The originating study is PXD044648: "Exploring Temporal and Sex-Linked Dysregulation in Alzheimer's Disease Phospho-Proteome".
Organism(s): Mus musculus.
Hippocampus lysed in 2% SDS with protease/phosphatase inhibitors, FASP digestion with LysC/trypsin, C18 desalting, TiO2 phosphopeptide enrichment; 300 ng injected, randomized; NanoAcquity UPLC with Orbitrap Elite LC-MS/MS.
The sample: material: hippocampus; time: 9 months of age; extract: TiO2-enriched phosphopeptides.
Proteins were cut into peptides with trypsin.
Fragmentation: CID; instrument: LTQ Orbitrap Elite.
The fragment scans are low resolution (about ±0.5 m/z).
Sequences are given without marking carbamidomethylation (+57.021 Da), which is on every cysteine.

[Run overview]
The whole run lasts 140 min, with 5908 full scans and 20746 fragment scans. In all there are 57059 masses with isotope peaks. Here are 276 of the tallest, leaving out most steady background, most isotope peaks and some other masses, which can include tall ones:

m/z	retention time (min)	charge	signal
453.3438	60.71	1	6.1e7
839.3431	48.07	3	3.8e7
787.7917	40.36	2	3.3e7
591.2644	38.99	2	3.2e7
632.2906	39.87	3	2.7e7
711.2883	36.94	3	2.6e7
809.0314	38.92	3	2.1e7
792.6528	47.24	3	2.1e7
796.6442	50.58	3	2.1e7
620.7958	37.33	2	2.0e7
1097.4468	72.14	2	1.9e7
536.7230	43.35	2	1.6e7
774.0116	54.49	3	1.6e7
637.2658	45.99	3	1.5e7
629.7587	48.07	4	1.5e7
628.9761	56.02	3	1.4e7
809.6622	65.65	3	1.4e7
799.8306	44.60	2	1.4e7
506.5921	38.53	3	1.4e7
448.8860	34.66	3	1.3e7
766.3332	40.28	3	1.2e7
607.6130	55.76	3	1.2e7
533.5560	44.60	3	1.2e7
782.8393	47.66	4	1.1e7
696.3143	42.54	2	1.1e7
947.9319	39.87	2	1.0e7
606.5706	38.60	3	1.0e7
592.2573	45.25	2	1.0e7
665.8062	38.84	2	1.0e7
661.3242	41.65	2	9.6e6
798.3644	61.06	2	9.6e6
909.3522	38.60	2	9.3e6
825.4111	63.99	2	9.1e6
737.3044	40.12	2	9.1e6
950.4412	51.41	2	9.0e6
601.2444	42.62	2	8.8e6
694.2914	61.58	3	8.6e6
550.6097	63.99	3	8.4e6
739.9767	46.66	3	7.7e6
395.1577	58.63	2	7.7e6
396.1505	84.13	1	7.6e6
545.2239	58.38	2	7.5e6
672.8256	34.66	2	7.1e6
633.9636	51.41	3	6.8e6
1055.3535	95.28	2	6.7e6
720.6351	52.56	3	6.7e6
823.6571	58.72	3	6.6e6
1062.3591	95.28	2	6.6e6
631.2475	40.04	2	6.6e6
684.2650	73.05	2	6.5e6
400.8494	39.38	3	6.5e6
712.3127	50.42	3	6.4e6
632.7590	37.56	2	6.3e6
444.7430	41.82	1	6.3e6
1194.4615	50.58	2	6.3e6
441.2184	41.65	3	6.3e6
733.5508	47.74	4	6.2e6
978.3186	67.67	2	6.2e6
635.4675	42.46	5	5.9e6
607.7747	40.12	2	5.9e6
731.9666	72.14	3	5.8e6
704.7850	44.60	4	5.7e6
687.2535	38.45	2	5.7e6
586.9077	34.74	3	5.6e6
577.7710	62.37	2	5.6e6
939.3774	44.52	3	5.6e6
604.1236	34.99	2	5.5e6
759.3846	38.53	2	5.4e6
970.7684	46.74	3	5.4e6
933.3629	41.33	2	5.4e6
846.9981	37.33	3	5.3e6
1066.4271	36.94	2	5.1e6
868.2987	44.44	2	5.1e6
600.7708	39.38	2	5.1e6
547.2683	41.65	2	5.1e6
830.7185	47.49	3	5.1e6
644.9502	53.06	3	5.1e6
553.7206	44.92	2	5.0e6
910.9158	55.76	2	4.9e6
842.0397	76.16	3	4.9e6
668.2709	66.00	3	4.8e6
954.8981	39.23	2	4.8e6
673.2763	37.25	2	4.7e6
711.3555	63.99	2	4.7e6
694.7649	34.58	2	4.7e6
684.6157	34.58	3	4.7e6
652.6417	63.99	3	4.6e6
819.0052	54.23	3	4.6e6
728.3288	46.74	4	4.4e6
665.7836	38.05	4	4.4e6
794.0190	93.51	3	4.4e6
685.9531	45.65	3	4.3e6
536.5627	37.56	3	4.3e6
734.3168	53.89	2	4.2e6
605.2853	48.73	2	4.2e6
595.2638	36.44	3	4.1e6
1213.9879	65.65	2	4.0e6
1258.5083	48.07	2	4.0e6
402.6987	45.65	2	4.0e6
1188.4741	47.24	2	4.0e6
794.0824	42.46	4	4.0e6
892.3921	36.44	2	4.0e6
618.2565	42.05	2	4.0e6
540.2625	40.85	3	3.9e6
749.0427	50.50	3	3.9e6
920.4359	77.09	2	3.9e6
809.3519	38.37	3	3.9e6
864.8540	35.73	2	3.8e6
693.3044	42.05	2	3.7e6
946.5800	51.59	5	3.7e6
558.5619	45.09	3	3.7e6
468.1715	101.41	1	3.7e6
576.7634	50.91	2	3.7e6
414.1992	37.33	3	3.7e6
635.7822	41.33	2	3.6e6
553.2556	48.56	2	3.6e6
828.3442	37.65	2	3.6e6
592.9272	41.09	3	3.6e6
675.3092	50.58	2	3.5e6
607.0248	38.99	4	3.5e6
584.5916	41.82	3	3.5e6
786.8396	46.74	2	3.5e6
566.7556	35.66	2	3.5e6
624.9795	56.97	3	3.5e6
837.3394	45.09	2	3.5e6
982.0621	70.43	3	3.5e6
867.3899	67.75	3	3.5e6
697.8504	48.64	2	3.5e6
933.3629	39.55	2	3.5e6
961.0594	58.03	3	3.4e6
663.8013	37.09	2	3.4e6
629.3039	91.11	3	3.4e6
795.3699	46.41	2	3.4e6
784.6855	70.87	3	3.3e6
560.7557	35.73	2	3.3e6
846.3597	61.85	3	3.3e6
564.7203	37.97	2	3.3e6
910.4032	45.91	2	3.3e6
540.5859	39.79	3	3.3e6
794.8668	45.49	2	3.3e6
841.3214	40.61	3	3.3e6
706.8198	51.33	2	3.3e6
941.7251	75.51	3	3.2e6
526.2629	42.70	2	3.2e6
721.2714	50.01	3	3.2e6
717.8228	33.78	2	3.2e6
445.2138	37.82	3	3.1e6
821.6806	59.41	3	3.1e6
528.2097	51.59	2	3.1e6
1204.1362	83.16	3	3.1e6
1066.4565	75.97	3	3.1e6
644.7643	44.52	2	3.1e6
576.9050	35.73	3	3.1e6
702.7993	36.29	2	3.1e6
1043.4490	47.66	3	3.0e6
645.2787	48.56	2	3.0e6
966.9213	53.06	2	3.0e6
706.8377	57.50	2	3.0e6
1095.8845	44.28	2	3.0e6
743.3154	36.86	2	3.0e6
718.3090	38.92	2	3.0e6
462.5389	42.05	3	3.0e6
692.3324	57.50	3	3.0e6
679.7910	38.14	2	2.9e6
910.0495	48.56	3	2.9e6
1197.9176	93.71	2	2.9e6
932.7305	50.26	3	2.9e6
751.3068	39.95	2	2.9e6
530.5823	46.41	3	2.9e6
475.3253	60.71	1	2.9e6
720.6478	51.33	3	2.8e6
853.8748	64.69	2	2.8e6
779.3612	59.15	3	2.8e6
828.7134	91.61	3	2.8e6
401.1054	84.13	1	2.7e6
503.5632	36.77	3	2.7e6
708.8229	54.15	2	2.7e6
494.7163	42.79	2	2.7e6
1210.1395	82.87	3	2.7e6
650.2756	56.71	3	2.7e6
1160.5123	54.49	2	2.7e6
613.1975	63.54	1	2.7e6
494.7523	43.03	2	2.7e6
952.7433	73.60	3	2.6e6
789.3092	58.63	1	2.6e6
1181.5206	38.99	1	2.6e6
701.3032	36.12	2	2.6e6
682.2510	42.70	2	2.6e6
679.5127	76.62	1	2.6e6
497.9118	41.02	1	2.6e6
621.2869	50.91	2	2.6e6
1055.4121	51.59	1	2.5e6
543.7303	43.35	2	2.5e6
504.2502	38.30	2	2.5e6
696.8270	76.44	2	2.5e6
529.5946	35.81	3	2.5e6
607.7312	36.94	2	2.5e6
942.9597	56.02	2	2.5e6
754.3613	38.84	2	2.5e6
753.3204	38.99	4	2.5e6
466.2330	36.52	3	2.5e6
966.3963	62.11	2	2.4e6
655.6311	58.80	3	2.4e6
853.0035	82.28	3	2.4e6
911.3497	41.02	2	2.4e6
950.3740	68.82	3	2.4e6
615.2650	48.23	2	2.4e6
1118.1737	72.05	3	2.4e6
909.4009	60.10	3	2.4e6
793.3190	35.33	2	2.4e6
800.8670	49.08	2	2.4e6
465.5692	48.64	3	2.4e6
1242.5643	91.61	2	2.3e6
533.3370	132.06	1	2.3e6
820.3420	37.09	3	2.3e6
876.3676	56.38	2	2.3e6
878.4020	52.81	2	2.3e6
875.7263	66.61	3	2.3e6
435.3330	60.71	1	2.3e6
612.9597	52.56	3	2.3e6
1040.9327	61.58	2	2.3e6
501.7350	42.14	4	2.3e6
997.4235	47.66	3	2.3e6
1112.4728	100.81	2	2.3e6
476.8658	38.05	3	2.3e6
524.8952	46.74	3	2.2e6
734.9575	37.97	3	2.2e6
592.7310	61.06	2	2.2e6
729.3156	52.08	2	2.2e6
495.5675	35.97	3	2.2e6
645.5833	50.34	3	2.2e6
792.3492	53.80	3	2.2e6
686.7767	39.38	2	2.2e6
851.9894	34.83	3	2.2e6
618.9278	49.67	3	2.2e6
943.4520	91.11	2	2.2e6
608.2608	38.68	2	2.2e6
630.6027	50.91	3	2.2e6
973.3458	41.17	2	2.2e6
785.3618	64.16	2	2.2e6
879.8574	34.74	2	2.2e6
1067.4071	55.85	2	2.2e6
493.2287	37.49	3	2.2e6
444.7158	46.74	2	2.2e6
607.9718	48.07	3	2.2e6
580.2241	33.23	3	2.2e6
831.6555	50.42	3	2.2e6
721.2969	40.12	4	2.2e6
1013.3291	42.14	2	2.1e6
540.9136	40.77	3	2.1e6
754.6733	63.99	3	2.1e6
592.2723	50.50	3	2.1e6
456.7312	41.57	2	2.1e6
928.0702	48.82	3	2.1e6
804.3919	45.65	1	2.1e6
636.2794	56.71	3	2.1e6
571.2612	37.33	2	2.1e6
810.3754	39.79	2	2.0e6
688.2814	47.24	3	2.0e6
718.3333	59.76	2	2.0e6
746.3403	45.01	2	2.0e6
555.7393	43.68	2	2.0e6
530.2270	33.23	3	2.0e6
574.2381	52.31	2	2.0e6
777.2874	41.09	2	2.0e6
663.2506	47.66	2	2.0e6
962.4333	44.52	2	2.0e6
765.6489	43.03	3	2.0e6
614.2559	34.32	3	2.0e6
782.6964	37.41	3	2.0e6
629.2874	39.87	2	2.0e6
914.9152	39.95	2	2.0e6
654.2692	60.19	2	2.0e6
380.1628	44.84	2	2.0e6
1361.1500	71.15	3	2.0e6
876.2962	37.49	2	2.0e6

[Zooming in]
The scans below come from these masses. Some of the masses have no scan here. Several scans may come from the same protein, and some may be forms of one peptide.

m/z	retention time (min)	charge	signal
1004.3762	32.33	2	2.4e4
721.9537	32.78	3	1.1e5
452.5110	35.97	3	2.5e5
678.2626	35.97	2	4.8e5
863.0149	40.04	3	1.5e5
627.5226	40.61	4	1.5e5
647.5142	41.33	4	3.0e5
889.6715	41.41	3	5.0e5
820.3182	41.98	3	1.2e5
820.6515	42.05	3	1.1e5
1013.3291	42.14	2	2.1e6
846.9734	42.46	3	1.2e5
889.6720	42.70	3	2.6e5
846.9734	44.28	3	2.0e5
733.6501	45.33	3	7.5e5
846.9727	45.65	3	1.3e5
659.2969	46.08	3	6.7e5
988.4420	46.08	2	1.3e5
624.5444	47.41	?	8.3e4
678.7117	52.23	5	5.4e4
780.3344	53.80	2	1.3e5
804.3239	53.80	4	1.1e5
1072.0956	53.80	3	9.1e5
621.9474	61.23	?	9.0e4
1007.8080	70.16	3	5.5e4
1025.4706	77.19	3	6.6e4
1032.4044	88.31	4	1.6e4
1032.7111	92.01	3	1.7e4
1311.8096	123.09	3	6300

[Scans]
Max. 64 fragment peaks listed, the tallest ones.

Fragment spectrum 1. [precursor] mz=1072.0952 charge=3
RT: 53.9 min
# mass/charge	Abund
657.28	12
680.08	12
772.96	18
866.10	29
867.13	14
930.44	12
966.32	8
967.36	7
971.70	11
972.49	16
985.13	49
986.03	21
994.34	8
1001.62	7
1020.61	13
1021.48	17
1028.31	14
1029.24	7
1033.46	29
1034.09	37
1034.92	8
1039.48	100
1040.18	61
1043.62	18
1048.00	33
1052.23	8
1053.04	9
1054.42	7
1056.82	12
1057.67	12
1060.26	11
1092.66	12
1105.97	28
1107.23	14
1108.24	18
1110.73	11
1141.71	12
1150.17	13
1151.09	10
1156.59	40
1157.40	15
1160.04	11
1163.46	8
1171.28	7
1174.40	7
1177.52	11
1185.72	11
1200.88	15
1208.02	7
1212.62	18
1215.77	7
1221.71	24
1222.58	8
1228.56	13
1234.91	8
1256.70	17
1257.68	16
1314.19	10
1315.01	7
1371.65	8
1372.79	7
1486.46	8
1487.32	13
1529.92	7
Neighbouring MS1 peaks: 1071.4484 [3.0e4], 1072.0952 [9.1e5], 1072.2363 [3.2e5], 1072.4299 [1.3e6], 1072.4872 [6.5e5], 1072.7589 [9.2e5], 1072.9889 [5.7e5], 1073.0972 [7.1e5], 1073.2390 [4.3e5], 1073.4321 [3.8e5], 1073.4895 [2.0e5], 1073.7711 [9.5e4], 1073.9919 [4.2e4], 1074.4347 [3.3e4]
Candidate: GGQDDDDAETGLT(+79.97)EGEGEGEEEKEPENLGK
Match probability: 99%
Fragment annotation: 657.28 y6, 1043.62 y9, 680.08 y12(2+), 772.96 y14(2+), 866.10 y16(2+), 930.44 y17(2+), 1105.97 y20(2+), 1156.59 y21(2+), 1256.70 y23(2+), 1314.19 y24(2+), 1371.65 y25(2+), 1486.46 y27(2+), 1034.09 y28(3+), 1174.40 b12, 1208.02 y23-98(2+), 1001.62 y28-98(3+), 1039.48 parent-98(3+)

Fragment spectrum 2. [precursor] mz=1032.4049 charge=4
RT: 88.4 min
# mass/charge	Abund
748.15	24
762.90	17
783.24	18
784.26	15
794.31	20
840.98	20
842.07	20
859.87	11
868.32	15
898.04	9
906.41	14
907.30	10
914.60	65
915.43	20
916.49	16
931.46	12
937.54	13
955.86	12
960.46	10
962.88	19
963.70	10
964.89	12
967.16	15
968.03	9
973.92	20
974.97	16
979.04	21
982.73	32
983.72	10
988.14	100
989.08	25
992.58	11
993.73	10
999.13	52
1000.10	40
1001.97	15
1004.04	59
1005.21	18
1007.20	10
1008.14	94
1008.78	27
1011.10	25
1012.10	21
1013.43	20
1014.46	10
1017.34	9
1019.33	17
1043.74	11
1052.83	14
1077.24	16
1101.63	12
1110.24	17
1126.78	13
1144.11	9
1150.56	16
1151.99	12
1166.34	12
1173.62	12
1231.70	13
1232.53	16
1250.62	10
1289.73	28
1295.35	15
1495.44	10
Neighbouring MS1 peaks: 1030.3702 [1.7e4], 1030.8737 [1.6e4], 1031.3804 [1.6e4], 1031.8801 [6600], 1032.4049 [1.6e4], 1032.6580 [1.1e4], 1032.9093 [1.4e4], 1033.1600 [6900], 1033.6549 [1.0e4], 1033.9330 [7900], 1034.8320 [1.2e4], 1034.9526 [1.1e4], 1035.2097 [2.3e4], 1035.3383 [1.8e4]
Candidate: DQCCSGKGDMS(+79.97)DEDDENEFFDAPEIITM(+15.99)PENLGHK
Match probability: 60%
Alternative assignments: DQCCS(+79.97)GKGDMSDEDDENEFFDAPEIITM(+15.99)PENLGHK (confidence 25%)
Same sequence; the site is what is uncertain.
Fragment annotation, taking the likeliest candidate: 794.31 y7, 914.60 y16(2+), 988.14 y17(2+), 1231.70 y21(2+), 1150.56 b19(2+), 1250.62 y11-18, 906.41 b16-98(2+), 1232.53 b21-98(2+), 1008.14 parent-98(4+)

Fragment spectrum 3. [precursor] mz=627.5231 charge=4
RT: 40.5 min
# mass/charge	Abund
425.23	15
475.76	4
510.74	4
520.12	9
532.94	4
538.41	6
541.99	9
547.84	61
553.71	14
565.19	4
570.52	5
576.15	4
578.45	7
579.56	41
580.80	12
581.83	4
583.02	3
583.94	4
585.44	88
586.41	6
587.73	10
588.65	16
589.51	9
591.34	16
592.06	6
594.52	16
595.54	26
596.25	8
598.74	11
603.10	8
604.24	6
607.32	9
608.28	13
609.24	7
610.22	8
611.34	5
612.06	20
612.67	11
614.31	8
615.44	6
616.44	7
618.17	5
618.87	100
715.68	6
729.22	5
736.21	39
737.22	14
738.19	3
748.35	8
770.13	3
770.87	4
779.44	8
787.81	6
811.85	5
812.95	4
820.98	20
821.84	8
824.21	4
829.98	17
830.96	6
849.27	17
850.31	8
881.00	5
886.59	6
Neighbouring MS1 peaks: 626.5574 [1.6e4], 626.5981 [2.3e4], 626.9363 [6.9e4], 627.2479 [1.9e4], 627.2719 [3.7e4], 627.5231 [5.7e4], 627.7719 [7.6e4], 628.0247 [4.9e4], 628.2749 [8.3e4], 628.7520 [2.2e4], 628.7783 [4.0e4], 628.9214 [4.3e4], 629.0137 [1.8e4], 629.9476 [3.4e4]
Candidate: KNDGVKESSES(+79.97)TNTTIEDEDTK
Match probability: 30%
Alternative assignments: KNDGVKESS(+79.97)ESTNTTIEDEDTK (confidence 20%); KNDGVKESSEST(+79.97)NTTIEDEDTK (confidence 15%); KNDGVKES(+79.97)SESTNTTIEDEDTK (confidence 15%)
Same sequence; the site is what is uncertain.
Fragment annotation, taking the likeliest candidate: 607.32 y5, 736.21 y6, 849.27 y7, 425.23 y7(2+), 520.12 b14(3+), 829.98 b15(2+), 553.71 b15(3+), 820.98 b15-18(2+), 614.31 a6, 737.22 y6 13C, 850.31 y7 13C

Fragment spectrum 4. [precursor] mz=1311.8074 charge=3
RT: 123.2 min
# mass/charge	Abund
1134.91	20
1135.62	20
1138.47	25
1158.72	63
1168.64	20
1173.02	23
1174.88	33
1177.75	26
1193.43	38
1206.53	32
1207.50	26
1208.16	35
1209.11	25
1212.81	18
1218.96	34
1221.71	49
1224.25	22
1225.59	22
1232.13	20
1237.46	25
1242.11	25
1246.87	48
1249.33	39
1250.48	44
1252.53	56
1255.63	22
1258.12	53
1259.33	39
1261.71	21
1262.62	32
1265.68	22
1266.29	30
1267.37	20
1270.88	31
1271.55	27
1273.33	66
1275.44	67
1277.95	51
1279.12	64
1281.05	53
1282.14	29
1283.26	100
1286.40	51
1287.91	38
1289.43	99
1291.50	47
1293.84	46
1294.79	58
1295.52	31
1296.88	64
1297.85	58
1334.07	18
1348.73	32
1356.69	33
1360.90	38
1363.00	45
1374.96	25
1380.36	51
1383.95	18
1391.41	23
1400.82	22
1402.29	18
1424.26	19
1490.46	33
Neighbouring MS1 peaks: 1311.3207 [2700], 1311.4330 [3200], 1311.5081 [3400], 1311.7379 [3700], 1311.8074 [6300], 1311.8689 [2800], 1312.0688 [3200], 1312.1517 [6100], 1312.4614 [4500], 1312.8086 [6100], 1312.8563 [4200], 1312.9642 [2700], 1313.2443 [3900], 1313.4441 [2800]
Candidate: no peptide assigned

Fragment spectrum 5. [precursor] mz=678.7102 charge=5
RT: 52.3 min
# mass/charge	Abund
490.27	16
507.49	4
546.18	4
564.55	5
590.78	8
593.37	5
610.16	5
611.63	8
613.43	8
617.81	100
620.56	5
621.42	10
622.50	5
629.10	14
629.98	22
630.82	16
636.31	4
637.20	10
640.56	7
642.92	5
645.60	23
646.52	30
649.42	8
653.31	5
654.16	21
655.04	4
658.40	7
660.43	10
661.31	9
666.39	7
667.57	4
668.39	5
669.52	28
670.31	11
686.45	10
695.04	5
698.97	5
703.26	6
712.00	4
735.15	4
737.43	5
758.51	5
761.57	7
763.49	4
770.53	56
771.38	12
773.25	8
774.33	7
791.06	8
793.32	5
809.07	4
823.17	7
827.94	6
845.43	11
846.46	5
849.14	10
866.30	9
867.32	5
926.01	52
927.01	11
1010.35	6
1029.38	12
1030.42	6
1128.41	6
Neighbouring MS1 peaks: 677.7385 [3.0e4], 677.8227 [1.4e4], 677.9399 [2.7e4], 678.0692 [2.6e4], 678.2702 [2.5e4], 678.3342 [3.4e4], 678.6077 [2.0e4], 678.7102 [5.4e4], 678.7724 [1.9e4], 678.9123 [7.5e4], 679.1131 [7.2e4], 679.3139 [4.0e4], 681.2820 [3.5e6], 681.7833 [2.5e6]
Candidate: ASAPRPPPAPADGADPAPVEESEARPDGEGS(+79.97)PSK
Match probability: 60%
Alternative assignments: ASAPRPPPAPADGADPAPVEESEARPDGEGSPS(+79.97)K (confidence 15%); ASAPRPPPAPADGADPAPVEES(+79.97)EARPDGEGSPSK (confidence 15%)
Same sequence; the site is what is uncertain.
Fragment annotation, taking the likeliest candidate: 926.01 y17(2+), 617.81 y17(3+), 849.14 y25(3+), 845.43 b9, 629.10 b14(2+), 686.45 b15(2+), 770.53 b17(2+), 660.43 b7-17, 649.42 a7, 846.46 b9 13C

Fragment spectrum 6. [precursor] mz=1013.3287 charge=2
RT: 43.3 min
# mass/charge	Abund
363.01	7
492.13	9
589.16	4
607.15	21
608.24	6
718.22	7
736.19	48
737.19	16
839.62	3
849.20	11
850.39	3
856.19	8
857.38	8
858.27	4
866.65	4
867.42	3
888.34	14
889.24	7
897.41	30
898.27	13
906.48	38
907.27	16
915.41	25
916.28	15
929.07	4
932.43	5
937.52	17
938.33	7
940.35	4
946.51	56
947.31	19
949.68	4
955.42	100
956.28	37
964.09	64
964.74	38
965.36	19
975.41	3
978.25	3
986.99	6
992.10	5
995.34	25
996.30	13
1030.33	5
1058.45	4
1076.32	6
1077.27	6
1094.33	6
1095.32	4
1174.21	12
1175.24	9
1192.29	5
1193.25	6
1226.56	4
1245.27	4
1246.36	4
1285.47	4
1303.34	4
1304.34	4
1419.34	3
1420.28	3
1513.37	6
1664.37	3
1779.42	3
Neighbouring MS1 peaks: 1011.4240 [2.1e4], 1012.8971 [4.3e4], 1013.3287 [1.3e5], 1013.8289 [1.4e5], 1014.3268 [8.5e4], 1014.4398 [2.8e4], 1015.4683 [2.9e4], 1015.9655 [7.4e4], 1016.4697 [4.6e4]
Candidate: ESS(+79.97)ES(+79.97)TNTT(+79.97)IEDEDTK
Match probability: 35%
Alternative assignments: ESS(+79.97)EST(+79.97)NTT(+79.97)IEDEDTK (confidence 20%); ES(+79.97)SES(+79.97)TNTT(+79.97)IEDEDTK (confidence 15%); ES(+79.97)SEST(+79.97)NTT(+79.97)IEDEDTK (confidence 5%)
Same sequence; the site is what is uncertain.
Fragment annotation, taking the likeliest candidate: 363.01 y3, 492.13 y4, 607.15 y5, 736.19 y6, 849.20 y7, 1030.33 y8, 1245.27 y10, 1513.37 y12, 1419.34 b11, 589.16 y5-18, 718.22 y6-18, 932.43 y8-98, 856.19 y14-98(2+), 978.25 b8-18, 1192.29 b10-98, 964.09 parent-98(2+), 608.24 y5 13C, 737.19 y6 13C, 850.39 y7 13C, 1246.36 y10 13C, 1420.28 b11 13C

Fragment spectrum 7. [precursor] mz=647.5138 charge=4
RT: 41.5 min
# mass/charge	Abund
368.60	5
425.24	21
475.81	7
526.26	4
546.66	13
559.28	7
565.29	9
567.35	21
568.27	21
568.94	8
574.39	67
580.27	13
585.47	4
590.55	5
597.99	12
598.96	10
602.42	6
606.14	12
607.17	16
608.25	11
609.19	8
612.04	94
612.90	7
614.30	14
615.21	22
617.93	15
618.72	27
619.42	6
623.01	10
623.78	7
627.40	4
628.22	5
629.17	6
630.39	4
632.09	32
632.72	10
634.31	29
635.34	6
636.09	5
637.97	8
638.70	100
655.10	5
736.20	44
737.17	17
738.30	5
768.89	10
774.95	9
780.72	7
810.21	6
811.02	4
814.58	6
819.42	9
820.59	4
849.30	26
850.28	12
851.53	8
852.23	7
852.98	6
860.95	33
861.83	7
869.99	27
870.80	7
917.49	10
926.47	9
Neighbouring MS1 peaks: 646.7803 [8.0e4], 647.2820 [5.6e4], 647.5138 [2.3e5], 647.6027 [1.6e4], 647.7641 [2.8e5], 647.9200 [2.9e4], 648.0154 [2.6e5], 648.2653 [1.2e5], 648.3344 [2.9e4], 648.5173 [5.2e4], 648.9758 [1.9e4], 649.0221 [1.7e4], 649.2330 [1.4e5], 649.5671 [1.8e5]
Candidate: KNDGVKES(+79.97)S(+79.97)ESTNTTIEDEDTK
Match probability: 40%
Alternative assignments: KNDGVKESS(+79.97)ES(+79.97)TNTTIEDEDTK (confidence 20%); KNDGVKES(+79.97)SES(+79.97)TNTTIEDEDTK (confidence 15%); KNDGVKESSES(+79.97)T(+79.97)NTTIEDEDTK (confidence 5%)
Same sequence; the site is what is uncertain.
Fragment annotation, taking the likeliest candidate: 607.17 y5, 736.20 y6, 849.30 y7, 425.24 y7(2+), 768.89 b13(2+), 819.42 b14(2+), 546.66 b14(3+), 869.99 b15(2+), 926.47 b16(2+), 568.94 b10-98(2+), 860.95 b15-18(2+), 917.49 b16-18(2+), 614.30 a6, 612.04 b11-98(2+) or b16-18(3+), 617.93 b10(2+) or b16(3+), 623.01 parent-98(4+), 737.17 y6 13C, 850.28 y7 13C

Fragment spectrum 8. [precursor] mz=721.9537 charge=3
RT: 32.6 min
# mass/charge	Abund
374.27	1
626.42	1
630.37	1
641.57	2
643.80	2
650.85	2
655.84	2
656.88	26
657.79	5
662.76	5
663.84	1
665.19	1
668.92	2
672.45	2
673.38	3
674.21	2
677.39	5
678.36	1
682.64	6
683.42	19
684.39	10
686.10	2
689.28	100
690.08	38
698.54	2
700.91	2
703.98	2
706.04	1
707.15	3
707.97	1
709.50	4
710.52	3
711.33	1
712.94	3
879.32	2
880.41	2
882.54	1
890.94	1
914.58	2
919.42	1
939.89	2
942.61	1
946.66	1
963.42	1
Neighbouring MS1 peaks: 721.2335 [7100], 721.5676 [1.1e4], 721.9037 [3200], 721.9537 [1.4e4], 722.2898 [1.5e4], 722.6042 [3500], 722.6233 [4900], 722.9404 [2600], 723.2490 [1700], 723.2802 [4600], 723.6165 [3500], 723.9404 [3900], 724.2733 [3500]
Candidate: THS(+79.97)REQSS(+79.97)QESGEETRR
Match probability: 10%
Alternative assignments: THS(+79.97)REQSSQES(+79.97)GEETRR (confidence 10%); THS(+79.97)REQS(+79.97)SQESGEETRR (confidence 10%); THSREQS(+79.97)SQES(+79.97)GEETRR (confidence 10%)
Same sequence; the site is what is uncertain.
Fragment annotation, taking the likeliest candidate: 709.50 b11(2+), 672.45 y5-18, 656.88 b10-18(2+), 689.28 parent-98(3+)

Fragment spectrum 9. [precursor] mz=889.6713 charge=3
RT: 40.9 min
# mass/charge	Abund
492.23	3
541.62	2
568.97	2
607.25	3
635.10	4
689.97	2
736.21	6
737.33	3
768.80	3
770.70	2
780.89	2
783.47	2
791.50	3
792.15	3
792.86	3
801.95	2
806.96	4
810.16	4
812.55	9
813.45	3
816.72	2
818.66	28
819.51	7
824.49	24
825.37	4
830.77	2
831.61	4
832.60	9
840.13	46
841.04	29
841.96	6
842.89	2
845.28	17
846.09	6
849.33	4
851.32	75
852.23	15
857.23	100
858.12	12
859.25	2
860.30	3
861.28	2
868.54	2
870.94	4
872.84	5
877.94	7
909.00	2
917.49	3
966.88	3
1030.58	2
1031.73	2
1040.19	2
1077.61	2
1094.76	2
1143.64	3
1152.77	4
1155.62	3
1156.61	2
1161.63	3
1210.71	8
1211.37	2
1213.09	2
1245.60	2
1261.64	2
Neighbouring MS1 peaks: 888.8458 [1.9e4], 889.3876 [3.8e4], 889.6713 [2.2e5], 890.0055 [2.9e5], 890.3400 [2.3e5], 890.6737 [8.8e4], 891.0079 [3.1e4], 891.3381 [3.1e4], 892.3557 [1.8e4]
Candidate: KNDGVKES(+79.97)S(+79.97)ESTNT(+79.97)TIEDEDTK
Match probability: 20%
Alternative assignments: KNDGVKES(+79.97)SES(+79.97)TNT(+79.97)TIEDEDTK (confidence 10%); KNDGVKESS(+79.97)ES(+79.97)TNT(+79.97)TIEDEDTK (confidence 10%); KNDGVKES(+79.97)SEST(+79.97)NT(+79.97)TIEDEDTK (confidence 5%)
Same sequence; the site is what is uncertain.
Fragment annotation, taking the likeliest candidate: 492.23 y4, 607.25 y5, 736.21 y6, 849.33 y7, 1245.60 y10, 1155.62 y19(2+), 1213.09 y20(2+), 917.49 b16-98(2+), 1161.63 b20-98(2+), 857.23 parent-98(3+), 737.33 y6 13C

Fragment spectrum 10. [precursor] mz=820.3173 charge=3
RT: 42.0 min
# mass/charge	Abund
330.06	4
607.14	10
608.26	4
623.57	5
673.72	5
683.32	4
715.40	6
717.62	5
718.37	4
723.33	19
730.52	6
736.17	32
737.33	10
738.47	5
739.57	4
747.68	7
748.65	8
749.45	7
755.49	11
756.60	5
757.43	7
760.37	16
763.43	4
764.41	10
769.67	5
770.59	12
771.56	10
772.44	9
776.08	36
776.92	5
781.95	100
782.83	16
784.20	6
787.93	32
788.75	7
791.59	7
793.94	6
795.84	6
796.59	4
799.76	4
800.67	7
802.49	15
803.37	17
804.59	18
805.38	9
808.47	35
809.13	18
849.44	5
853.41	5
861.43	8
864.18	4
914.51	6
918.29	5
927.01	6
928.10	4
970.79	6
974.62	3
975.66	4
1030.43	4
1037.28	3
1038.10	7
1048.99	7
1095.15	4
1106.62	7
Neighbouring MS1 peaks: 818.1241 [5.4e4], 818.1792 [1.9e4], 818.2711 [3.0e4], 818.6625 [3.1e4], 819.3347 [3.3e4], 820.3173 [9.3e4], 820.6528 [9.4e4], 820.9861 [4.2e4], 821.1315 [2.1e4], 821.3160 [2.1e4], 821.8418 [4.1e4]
Candidate: NDGVKESSES(+79.97)TNTT(+79.97)IEDEDTK
Match probability: 20%
Alternative assignments: NDGVKESS(+79.97)ESTNTT(+79.97)IEDEDTK (confidence 15%); NDGVKES(+79.97)SESTNTT(+79.97)IEDEDTK (confidence 10%); NDGVKESSES(+79.97)TNT(+79.97)TIEDEDTK (confidence 5%)
Same sequence; the site is what is uncertain.
Fragment annotation, taking the likeliest candidate: 607.14 y5, 736.17 y6, 849.44 y7, 1030.43 y8, 730.52 b7, 715.40 b13(2+), 927.01 b16(2+), 1048.99 b18(2+), 718.37 y6-18, 787.93 parent-98(3+), 608.26 y5 13C, 737.33 y6 13C

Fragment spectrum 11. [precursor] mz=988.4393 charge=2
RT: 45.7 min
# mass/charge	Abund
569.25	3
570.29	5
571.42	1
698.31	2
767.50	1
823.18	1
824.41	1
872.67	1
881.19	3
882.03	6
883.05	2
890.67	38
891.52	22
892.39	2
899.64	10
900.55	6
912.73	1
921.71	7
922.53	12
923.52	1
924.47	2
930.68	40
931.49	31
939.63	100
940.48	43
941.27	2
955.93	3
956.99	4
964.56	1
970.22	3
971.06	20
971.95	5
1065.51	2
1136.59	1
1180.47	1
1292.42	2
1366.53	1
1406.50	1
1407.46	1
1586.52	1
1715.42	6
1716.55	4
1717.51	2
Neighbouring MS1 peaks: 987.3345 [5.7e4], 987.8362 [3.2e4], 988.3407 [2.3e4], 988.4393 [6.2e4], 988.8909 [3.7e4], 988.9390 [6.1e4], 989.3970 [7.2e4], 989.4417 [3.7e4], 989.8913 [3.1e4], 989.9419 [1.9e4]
Candidate: LTLS(+79.97)DGES(+79.97)GEEKPTKPK
Match probability: 90%
Alternative assignments: LT(+79.97)LSDGES(+79.97)GEEKPTKPK (confidence 10%)
Same sequence; the site is what is uncertain.
Fragment annotation, taking the likeliest candidate: 570.29 y5, 881.19 y15(2+), 1406.50 b12, 569.25 b6-98, 922.53 b9-98, 1180.47 b11-98, 939.63 parent-98(2+), 571.42 y5 13C, 923.52 b9-98 13C, 1407.46 b12 13C

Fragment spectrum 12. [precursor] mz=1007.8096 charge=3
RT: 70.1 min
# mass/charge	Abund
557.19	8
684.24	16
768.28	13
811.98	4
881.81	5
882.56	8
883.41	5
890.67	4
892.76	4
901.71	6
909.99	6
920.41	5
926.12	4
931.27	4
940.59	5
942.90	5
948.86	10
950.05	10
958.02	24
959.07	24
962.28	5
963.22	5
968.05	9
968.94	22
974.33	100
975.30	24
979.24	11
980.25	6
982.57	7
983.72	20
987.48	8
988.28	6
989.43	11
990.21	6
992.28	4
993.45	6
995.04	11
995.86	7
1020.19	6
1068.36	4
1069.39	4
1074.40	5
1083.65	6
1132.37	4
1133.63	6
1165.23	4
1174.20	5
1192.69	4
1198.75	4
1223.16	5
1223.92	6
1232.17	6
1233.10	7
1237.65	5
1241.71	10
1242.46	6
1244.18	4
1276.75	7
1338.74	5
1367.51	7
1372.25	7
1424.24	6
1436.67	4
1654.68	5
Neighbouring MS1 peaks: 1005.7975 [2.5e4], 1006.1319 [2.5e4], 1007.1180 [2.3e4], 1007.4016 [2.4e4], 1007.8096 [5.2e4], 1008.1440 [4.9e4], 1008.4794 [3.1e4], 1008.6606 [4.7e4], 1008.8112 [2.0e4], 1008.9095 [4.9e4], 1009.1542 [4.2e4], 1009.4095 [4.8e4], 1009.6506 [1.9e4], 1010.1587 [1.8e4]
Candidate: LLTPNPGYGTQVGTSPAPTT(+79.97)PTEEEDLR
Match probability: 70%
Alternative assignments: LLTPNPGYGTQVGTSPAPT(+79.97)TPTEEEDLR (confidence 15%)
Same sequence; the site is what is uncertain.
Fragment annotation, taking the likeliest candidate: 684.24 y11(2+), 768.28 y13(2+), 811.98 y14(2+), 940.59 y17(2+), 1083.65 y20(2+), 1165.23 y21(2+), 1241.71 b12, 1424.24 b27(2+), 968.94 b20-98(2+)

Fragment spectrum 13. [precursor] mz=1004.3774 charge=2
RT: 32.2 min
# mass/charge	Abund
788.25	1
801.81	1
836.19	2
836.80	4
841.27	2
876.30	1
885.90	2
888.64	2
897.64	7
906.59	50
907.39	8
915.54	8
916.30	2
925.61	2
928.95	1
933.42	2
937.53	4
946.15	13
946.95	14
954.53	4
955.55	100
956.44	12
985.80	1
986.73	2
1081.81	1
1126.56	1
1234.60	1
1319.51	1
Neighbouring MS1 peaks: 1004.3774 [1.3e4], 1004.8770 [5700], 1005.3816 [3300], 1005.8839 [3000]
Candidate: THS(+79.97)REQSSQES(+79.97)GEETR
Match probability: 20%
Alternative assignments: THS(+79.97)REQS(+79.97)SQESGEETR (confidence 20%); THS(+79.97)REQSS(+79.97)QESGEETR (confidence 10%); THSREQS(+79.97)SQES(+79.97)GEETR (confidence 5%)
Same sequence; the site is what is uncertain.
Fragment annotation, taking the likeliest candidate: 906.59 b7, 836.19 y14-98(2+), 1319.51 b11-98, 955.55 parent-98(2+)

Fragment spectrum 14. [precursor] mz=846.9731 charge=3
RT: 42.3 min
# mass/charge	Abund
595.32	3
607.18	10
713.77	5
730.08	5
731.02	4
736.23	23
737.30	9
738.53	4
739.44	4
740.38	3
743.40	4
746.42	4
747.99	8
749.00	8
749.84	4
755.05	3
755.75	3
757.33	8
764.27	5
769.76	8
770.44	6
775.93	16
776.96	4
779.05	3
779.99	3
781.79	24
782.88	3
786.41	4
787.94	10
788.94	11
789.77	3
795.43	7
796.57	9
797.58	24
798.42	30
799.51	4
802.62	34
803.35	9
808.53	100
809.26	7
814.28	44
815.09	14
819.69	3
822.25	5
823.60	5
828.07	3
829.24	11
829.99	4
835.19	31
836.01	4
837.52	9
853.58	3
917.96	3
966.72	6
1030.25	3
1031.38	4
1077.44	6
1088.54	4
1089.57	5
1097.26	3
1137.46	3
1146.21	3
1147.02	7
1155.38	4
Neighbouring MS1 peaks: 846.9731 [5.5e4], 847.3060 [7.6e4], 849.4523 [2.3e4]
Candidate: NDGVKESS(+79.97)EST(+79.97)NT(+79.97)TIEDEDTK
Match probability: 10%
Alternative assignments: NDGVKES(+79.97)SEST(+79.97)NT(+79.97)TIEDEDTK (confidence 10%); NDGVKESS(+79.97)ES(+79.97)TNT(+79.97)TIEDEDTK (confidence 10%); NDGVKES(+79.97)SES(+79.97)TNT(+79.97)TIEDEDTK (confidence 5%)
Same sequence; the site is what is uncertain.
Fragment annotation, taking the likeliest candidate: 607.18 y5, 736.23 y6, 746.42 b13-98(2+), 917.96 b16-98(2+), 814.28 parent-98(3+), 737.30 y6 13C

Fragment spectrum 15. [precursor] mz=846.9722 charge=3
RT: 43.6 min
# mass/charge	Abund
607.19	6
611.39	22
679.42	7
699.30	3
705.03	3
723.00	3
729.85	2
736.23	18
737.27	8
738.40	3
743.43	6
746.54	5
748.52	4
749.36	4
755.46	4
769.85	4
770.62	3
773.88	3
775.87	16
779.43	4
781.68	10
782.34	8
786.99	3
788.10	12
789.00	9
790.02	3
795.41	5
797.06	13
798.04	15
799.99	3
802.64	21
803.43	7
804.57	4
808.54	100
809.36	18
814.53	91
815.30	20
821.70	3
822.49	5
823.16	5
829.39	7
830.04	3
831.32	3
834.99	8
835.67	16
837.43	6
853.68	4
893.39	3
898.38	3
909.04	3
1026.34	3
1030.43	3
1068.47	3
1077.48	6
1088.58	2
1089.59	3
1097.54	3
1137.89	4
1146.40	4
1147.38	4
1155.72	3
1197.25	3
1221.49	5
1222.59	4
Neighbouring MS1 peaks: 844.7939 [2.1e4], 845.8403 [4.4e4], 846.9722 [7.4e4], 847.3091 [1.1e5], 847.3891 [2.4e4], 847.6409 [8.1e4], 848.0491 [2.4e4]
Candidate: unknown

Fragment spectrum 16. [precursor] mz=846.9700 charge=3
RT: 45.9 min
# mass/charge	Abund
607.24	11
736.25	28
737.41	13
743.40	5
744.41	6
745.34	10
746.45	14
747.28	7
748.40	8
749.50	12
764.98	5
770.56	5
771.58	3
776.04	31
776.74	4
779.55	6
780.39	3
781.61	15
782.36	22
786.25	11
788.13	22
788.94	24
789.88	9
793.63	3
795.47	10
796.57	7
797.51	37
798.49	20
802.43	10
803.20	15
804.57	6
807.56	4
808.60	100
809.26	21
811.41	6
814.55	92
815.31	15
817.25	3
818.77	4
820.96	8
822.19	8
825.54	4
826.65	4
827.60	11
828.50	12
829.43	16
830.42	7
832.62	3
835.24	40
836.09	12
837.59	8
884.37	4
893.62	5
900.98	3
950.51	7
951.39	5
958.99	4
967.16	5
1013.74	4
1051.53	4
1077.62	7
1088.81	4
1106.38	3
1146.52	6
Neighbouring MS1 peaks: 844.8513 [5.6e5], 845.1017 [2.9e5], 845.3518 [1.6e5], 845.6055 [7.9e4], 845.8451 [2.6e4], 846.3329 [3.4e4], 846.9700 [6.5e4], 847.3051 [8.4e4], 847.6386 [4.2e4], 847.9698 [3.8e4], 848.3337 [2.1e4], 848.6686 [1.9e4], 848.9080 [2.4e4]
Candidate: NDGVKES(+79.97)S(+79.97)ES(+79.97)TNTTIEDEDTK
Match probability: 30%
Alternative assignments: NDGVKES(+79.97)SES(+79.97)T(+79.97)NTTIEDEDTK (confidence 15%); NDGVKES(+79.97)S(+79.97)EST(+79.97)NTTIEDEDTK (confidence 15%); NDGVKESS(+79.97)ES(+79.97)T(+79.97)NTTIEDEDTK (confidence 10%)
Same sequence; the site is what is uncertain.
Fragment annotation, taking the likeliest candidate: 607.24 y5, 736.25 y6, 950.51 y8, 1051.53 y9, 809.26 y20(3+), 795.47 b13(2+), 746.45 b13-98(2+), 786.25 b13-18(2+), 814.55 parent-98(3+), 737.41 y6 13C, 951.39 y8 13C

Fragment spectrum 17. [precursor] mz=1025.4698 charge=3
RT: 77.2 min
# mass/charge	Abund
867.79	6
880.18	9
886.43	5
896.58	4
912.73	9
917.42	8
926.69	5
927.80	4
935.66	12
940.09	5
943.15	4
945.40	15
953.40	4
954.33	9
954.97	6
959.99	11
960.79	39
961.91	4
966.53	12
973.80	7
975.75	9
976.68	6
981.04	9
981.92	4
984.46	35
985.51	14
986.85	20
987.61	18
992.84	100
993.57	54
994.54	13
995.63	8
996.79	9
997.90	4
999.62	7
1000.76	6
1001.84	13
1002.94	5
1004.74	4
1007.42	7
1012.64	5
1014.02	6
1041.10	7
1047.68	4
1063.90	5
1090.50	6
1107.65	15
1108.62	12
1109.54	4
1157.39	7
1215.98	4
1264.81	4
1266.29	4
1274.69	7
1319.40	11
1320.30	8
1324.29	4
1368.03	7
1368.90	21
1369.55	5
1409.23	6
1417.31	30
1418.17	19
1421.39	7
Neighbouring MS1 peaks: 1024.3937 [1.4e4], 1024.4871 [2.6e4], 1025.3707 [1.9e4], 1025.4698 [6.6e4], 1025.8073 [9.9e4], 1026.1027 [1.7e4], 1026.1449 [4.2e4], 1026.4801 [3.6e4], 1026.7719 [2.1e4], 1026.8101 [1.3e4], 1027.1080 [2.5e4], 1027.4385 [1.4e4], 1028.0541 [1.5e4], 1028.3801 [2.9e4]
Candidate: IKPVTENLVLPSHTGFCQS(+79.97)S(+79.97)GDEALSK
Match probability: 20%
Alternative assignments: IKPVTENLVLPS(+79.97)HTGFCQSS(+79.97)GDEALSK (confidence 15%); IKPVTENLVLPSHTGFCQS(+79.97)SGDEALS(+79.97)K (confidence 10%); IKPVTENLVLPS(+79.97)HTGFCQSSGDEALS(+79.97)K (confidence 10%)
Same sequence; the site is what is uncertain.
Fragment annotation, taking the likeliest candidate: 886.43 y8, 984.46 y17(2+), 1319.40 y23(2+), 1368.90 y24(2+), 1417.31 y25(2+), 945.40 y25(3+), 1107.65 b10, 966.53 a9, 912.73 y24(3+) or y25-98(3+), 935.66 y17-98(2+) or y16(2+), 992.84 parent-98(3+), 1108.62 b10 13C

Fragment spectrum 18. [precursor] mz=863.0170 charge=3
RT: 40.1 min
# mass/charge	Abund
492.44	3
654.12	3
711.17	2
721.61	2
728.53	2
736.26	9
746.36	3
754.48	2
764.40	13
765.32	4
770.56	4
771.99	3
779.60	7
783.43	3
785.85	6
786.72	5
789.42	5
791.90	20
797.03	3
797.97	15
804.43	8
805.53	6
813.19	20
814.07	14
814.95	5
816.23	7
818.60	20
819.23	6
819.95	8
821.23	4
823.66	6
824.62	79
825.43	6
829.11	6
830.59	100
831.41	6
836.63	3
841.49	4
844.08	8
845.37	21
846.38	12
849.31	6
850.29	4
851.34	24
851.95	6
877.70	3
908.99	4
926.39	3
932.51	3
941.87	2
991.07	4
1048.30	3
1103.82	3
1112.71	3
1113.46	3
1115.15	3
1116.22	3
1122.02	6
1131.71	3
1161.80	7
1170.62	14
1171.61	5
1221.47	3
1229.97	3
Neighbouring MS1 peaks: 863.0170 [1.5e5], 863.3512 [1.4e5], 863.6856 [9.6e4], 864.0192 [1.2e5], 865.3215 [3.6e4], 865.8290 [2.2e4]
Candidate: KNDGVKESS(+79.97)ESTNT(+79.97)TIEDEDTK
Match probability: 15%
Alternative assignments: KNDGVKESSES(+79.97)TNT(+79.97)TIEDEDTK (confidence 15%); KNDGVKESS(+79.97)ES(+79.97)TNTTIEDEDTK (confidence 10%); KNDGVKES(+79.97)SESTNT(+79.97)TIEDEDTK (confidence 5%)
Same sequence; the site is what is uncertain.
Fragment annotation, taking the likeliest candidate: 736.26 y6, 849.31 y7, 908.99 y15(2+), 1229.97 y21(2+), 1170.62 b20(2+), 770.56 b14-98(2+), 941.87 b17-98(2+), 830.59 parent-98(3+), 850.29 y7 13C

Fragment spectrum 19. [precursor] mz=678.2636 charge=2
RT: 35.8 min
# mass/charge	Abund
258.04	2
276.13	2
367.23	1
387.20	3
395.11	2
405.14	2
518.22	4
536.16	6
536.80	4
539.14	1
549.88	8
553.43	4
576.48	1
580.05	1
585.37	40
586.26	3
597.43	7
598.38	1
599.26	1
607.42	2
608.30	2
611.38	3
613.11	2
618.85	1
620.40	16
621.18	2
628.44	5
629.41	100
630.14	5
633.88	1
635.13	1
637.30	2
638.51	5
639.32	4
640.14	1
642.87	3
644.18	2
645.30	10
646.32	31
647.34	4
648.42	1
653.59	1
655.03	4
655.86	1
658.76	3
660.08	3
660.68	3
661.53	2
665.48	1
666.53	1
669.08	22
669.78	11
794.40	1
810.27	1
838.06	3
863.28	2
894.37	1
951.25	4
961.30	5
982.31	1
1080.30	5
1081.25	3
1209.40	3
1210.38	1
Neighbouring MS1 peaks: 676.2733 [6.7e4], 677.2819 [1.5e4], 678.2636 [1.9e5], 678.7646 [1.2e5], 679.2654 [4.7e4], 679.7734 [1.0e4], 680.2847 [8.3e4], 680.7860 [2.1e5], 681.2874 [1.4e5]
Candidate: ADAHS(+79.97)M(+15.99)ELEEK
Match probability: 99%
Fragment annotation: 276.13 y2, 405.14 y3, 518.22 y4, 961.30 y7, 549.88 y8(2+), 585.37 y9(2+), 642.87 y10(2+), 395.11 b4, 838.06 b7, 951.25 b8, 1080.30 b9, 1209.40 b10, 387.20 y3-18, 863.28 y7-98, 536.16 y9-98(2+), 982.31 b9-98, 629.41 parent-98(2+), 669.08 parent-18(2+), 1210.38 b10 13C

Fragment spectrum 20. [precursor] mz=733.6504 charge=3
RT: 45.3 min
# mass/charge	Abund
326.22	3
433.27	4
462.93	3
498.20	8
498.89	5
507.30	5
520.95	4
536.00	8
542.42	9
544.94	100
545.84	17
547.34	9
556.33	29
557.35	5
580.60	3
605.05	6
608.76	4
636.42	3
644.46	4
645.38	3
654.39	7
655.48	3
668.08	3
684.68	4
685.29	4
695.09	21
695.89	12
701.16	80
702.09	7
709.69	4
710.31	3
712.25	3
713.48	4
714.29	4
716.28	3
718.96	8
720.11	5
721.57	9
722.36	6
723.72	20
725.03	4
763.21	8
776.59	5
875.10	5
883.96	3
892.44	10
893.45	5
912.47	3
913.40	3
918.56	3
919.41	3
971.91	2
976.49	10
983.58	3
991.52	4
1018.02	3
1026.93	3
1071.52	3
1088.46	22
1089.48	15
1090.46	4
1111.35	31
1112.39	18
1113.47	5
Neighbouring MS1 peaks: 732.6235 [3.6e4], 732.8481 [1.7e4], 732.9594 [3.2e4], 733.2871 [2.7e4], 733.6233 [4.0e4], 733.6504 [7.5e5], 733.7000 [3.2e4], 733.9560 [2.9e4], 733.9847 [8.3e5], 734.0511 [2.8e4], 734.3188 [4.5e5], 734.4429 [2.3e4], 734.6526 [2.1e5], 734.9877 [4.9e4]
Candidate: WAS(+79.97)SREDAGAPVEDSQGQTK
Match probability: 55%
Alternative assignments: WASS(+79.97)REDAGAPVEDSQGQTK (confidence 40%)
Same sequence; the site is what is uncertain.
Fragment annotation, taking the likeliest candidate: 433.27 y4, 763.21 y7, 892.44 y8, 991.52 y9, 1088.46 y10, 544.94 y10(2+), 608.76 y12(2+), 644.46 y13(2+), 668.08 b5, 1111.35 b10, 556.33 b10(2+), 654.39 b12(2+), 718.96 b13(2+), 883.96 b16(2+), 976.49 b18(2+), 1026.93 b19(2+), 507.30 b10-98(2+), 547.34 b10-18(2+), 701.16 parent-98(3+), 893.45 y8 13C, 1089.48 y10 13C, 1112.39 b10 13C

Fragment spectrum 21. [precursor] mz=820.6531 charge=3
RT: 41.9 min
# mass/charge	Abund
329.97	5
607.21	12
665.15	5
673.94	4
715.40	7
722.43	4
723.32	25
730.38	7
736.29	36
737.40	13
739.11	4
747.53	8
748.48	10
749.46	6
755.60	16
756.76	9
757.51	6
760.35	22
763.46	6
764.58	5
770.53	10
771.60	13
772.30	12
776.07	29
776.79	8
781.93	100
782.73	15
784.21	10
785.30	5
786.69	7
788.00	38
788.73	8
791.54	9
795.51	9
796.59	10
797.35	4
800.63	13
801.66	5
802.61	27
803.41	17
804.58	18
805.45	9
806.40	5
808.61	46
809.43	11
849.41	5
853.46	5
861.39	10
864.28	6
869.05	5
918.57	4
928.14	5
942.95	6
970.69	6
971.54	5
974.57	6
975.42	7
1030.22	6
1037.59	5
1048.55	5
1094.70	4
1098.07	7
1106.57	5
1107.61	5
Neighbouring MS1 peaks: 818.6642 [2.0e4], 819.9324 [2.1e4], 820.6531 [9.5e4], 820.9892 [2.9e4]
Candidate: NDGVKESSES(+79.97)TNTT(+79.97)IEDEDTK via the M+1 peak
Match probability: 15%
Alternative assignments: NDGVKESS(+79.97)ESTNTT(+79.97)IEDEDTK via the M+1 peak (confidence 15%); NDGVKESSES(+79.97)TNT(+79.97)TIEDEDTK via the M+1 peak (confidence 10%); NDGVKESS(+79.97)ESTNT(+79.97)TIEDEDTK via the M+1 peak (confidence 10%)
Same sequence; the site is what is uncertain.
Fragment annotation, taking the likeliest candidate: 607.21 y5, 736.29 y6, 849.41 y7, 673.94 y11(2+), 1037.59 y17(2+), 730.38 b7, 715.40 b13(2+), 748.48 y12-18(2+), 788.00 parent-98(3+), 737.40 y6 13C

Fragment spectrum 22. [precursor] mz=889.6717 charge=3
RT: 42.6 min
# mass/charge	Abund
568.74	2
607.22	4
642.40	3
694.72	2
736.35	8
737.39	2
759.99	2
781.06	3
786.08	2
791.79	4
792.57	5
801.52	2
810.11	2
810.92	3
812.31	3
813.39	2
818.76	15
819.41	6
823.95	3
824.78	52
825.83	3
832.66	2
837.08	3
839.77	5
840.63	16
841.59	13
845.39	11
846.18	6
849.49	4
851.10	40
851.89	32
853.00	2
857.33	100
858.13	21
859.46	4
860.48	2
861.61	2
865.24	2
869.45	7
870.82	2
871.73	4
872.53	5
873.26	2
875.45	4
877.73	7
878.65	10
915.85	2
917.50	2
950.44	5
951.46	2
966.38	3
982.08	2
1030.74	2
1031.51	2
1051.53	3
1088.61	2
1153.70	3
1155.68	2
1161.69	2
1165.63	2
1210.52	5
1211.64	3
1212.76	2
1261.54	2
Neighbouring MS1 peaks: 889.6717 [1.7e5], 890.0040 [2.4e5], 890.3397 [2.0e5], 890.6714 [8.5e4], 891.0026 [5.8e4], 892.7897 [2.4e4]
Candidate: KNDGVKES(+79.97)S(+79.97)ES(+79.97)TNTTIEDEDTK
Match probability: 55%
Alternative assignments: KNDGVKES(+79.97)S(+79.97)EST(+79.97)NTTIEDEDTK (confidence 25%); KNDGVKES(+79.97)SES(+79.97)T(+79.97)NTTIEDEDTK (confidence 5%)
Same sequence; the site is what is uncertain.
Fragment annotation, taking the likeliest candidate: 607.22 y5, 736.35 y6, 849.49 y7, 950.44 y8, 1051.53 y9, 1165.63 y10, 1155.68 y19(2+), 642.40 b6, 859.46 b14(2+), 1210.52 b20(2+), 840.63 b8-98, 568.74 b10-98(2+), 917.50 b16-98(2+), 982.08 b17-98(2+), 1161.69 b20-98(2+), 857.33 parent-98(3+), 737.39 y6 13C, 951.46 y8 13C

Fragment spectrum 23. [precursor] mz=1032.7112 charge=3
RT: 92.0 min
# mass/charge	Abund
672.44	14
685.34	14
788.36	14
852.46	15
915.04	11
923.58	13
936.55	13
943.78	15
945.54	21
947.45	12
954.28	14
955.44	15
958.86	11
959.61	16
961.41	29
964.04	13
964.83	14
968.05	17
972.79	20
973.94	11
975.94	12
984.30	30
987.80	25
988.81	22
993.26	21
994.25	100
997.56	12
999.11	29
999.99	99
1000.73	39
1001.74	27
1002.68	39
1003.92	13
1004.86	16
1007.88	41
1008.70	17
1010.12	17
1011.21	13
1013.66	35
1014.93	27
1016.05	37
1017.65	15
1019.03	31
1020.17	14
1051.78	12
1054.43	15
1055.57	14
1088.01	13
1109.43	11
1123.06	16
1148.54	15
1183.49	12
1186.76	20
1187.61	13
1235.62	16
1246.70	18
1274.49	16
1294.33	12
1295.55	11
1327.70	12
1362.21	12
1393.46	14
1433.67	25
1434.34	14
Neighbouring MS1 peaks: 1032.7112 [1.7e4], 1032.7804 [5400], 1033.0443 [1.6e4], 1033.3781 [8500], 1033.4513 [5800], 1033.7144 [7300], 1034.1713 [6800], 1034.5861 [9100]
Candidate: GHLTSLQDAMCETMEGQLS(+79.97)SDPDS(+79.97)DPD
Match probability: 30%
Alternative assignments: GHLTSLQDAMCETMEGQLS(+79.97)S(+79.97)DPDSDPD (confidence 30%); GHLTSLQDAMCETMEGQLSS(+79.97)DPDS(+79.97)DPD (confidence 25%)
Same sequence; the site is what is uncertain.
Fragment annotation, taking the likeliest candidate: 852.46 b8, 923.58 b9, 1054.43 b10, 672.44 b12(2+), 788.36 b14(2+), 945.54 b17(2+), 1186.76 b21(2+), 1433.67 b25(2+), 1109.43 y10-98, 999.99 parent-98(3+)

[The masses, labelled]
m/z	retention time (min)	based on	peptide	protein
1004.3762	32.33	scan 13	THS(+79.97)REQSSQES(+79.97)GEETR (only a guess)	Chgb, if the peptide is right
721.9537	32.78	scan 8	THS(+79.97)REQSS(+79.97)QESGEETRR (only a guess)	Chgb, if the peptide is right
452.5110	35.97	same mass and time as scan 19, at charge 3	ADAHS(+79.97)M(+15.99)ELEEK	Chgb
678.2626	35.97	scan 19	ADAHS(+79.97)M(+15.99)ELEEK	Chgb
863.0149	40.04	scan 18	KNDGVKESS(+79.97)ESTNT(+79.97)TIEDEDTK (only a guess)	Camk2a, if the peptide is right
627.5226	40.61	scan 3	KNDGVKESSES(+79.97)TNTTIEDEDTK (site uncertain)	Camk2a
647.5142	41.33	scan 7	KNDGVKES(+79.97)S(+79.97)ESTNTTIEDEDTK (only a guess)	Camk2a, if the peptide is right
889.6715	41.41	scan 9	KNDGVKES(+79.97)S(+79.97)ESTNT(+79.97)TIEDEDTK (only a guess)	Camk2a, if the peptide is right
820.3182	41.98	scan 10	NDGVKESSES(+79.97)TNTT(+79.97)IEDEDTK (only a guess)	Camk2a, if the peptide is right
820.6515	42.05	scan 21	NDGVKESSES(+79.97)TNTT(+79.97)IEDEDTK via the M+1 peak (only a guess)	Camk2a, if the peptide is right
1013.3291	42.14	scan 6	ESS(+79.97)ES(+79.97)TNTT(+79.97)IEDEDTK (only a guess)	Camk2a, if the peptide is right
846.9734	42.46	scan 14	NDGVKESS(+79.97)EST(+79.97)NT(+79.97)TIEDEDTK (only a guess)	Camk2a, if the peptide is right
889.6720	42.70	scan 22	KNDGVKES(+79.97)S(+79.97)ES(+79.97)TNTTIEDEDTK (site uncertain)	Camk2a
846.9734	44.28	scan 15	not assigned	-
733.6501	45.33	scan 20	WAS(+79.97)SREDAGAPVEDSQGQTK (site uncertain)	Chgb
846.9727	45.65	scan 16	NDGVKES(+79.97)S(+79.97)ES(+79.97)TNTTIEDEDTK (only a guess)	Camk2a, if the peptide is right
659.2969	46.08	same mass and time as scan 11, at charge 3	LTLS(+79.97)DGES(+79.97)GEEKPTKPK (site uncertain)	Atrx
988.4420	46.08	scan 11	LTLS(+79.97)DGES(+79.97)GEEKPTKPK (site uncertain)	Atrx
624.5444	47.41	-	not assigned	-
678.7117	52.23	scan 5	ASAPRPPPAPADGADPAPVEESEARPDGEGS(+79.97)PSK (site uncertain)	Bcr
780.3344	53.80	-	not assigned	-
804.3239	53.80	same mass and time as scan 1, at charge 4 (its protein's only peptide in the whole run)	GGQDDDDAETGLT(+79.97)EGEGEGEEEKEPENLGK	Syt2 (rests on one peptide)
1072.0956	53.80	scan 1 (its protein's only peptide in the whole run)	GGQDDDDAETGLT(+79.97)EGEGEGEEEKEPENLGK	Syt2 (rests on one peptide)
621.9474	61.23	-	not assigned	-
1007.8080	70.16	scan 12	LLTPNPGYGTQVGTSPAPTT(+79.97)PTEEEDLR (site uncertain)	Mcoln1
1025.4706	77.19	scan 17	IKPVTENLVLPSHTGFCQS(+79.97)S(+79.97)GDEALSK (only a guess)	Atrx, if the peptide is right
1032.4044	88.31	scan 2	DQCCSGKGDMS(+79.97)DEDDENEFFDAPEIITM(+15.99)PENLGHK (site uncertain)	Osbp
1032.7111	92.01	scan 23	GHLTSLQDAMCETMEGQLS(+79.97)SDPDS(+79.97)DPD (site uncertain)	Ric8a
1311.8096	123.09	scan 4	not assigned	-

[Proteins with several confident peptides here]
- Scans 19 and 20: 2 peptides of Secretogranin-1 (Chgb, P16014). These scans cover residues 97-116 and 216-226 of its 677 residues. Scans 8 and 13 may belong here too.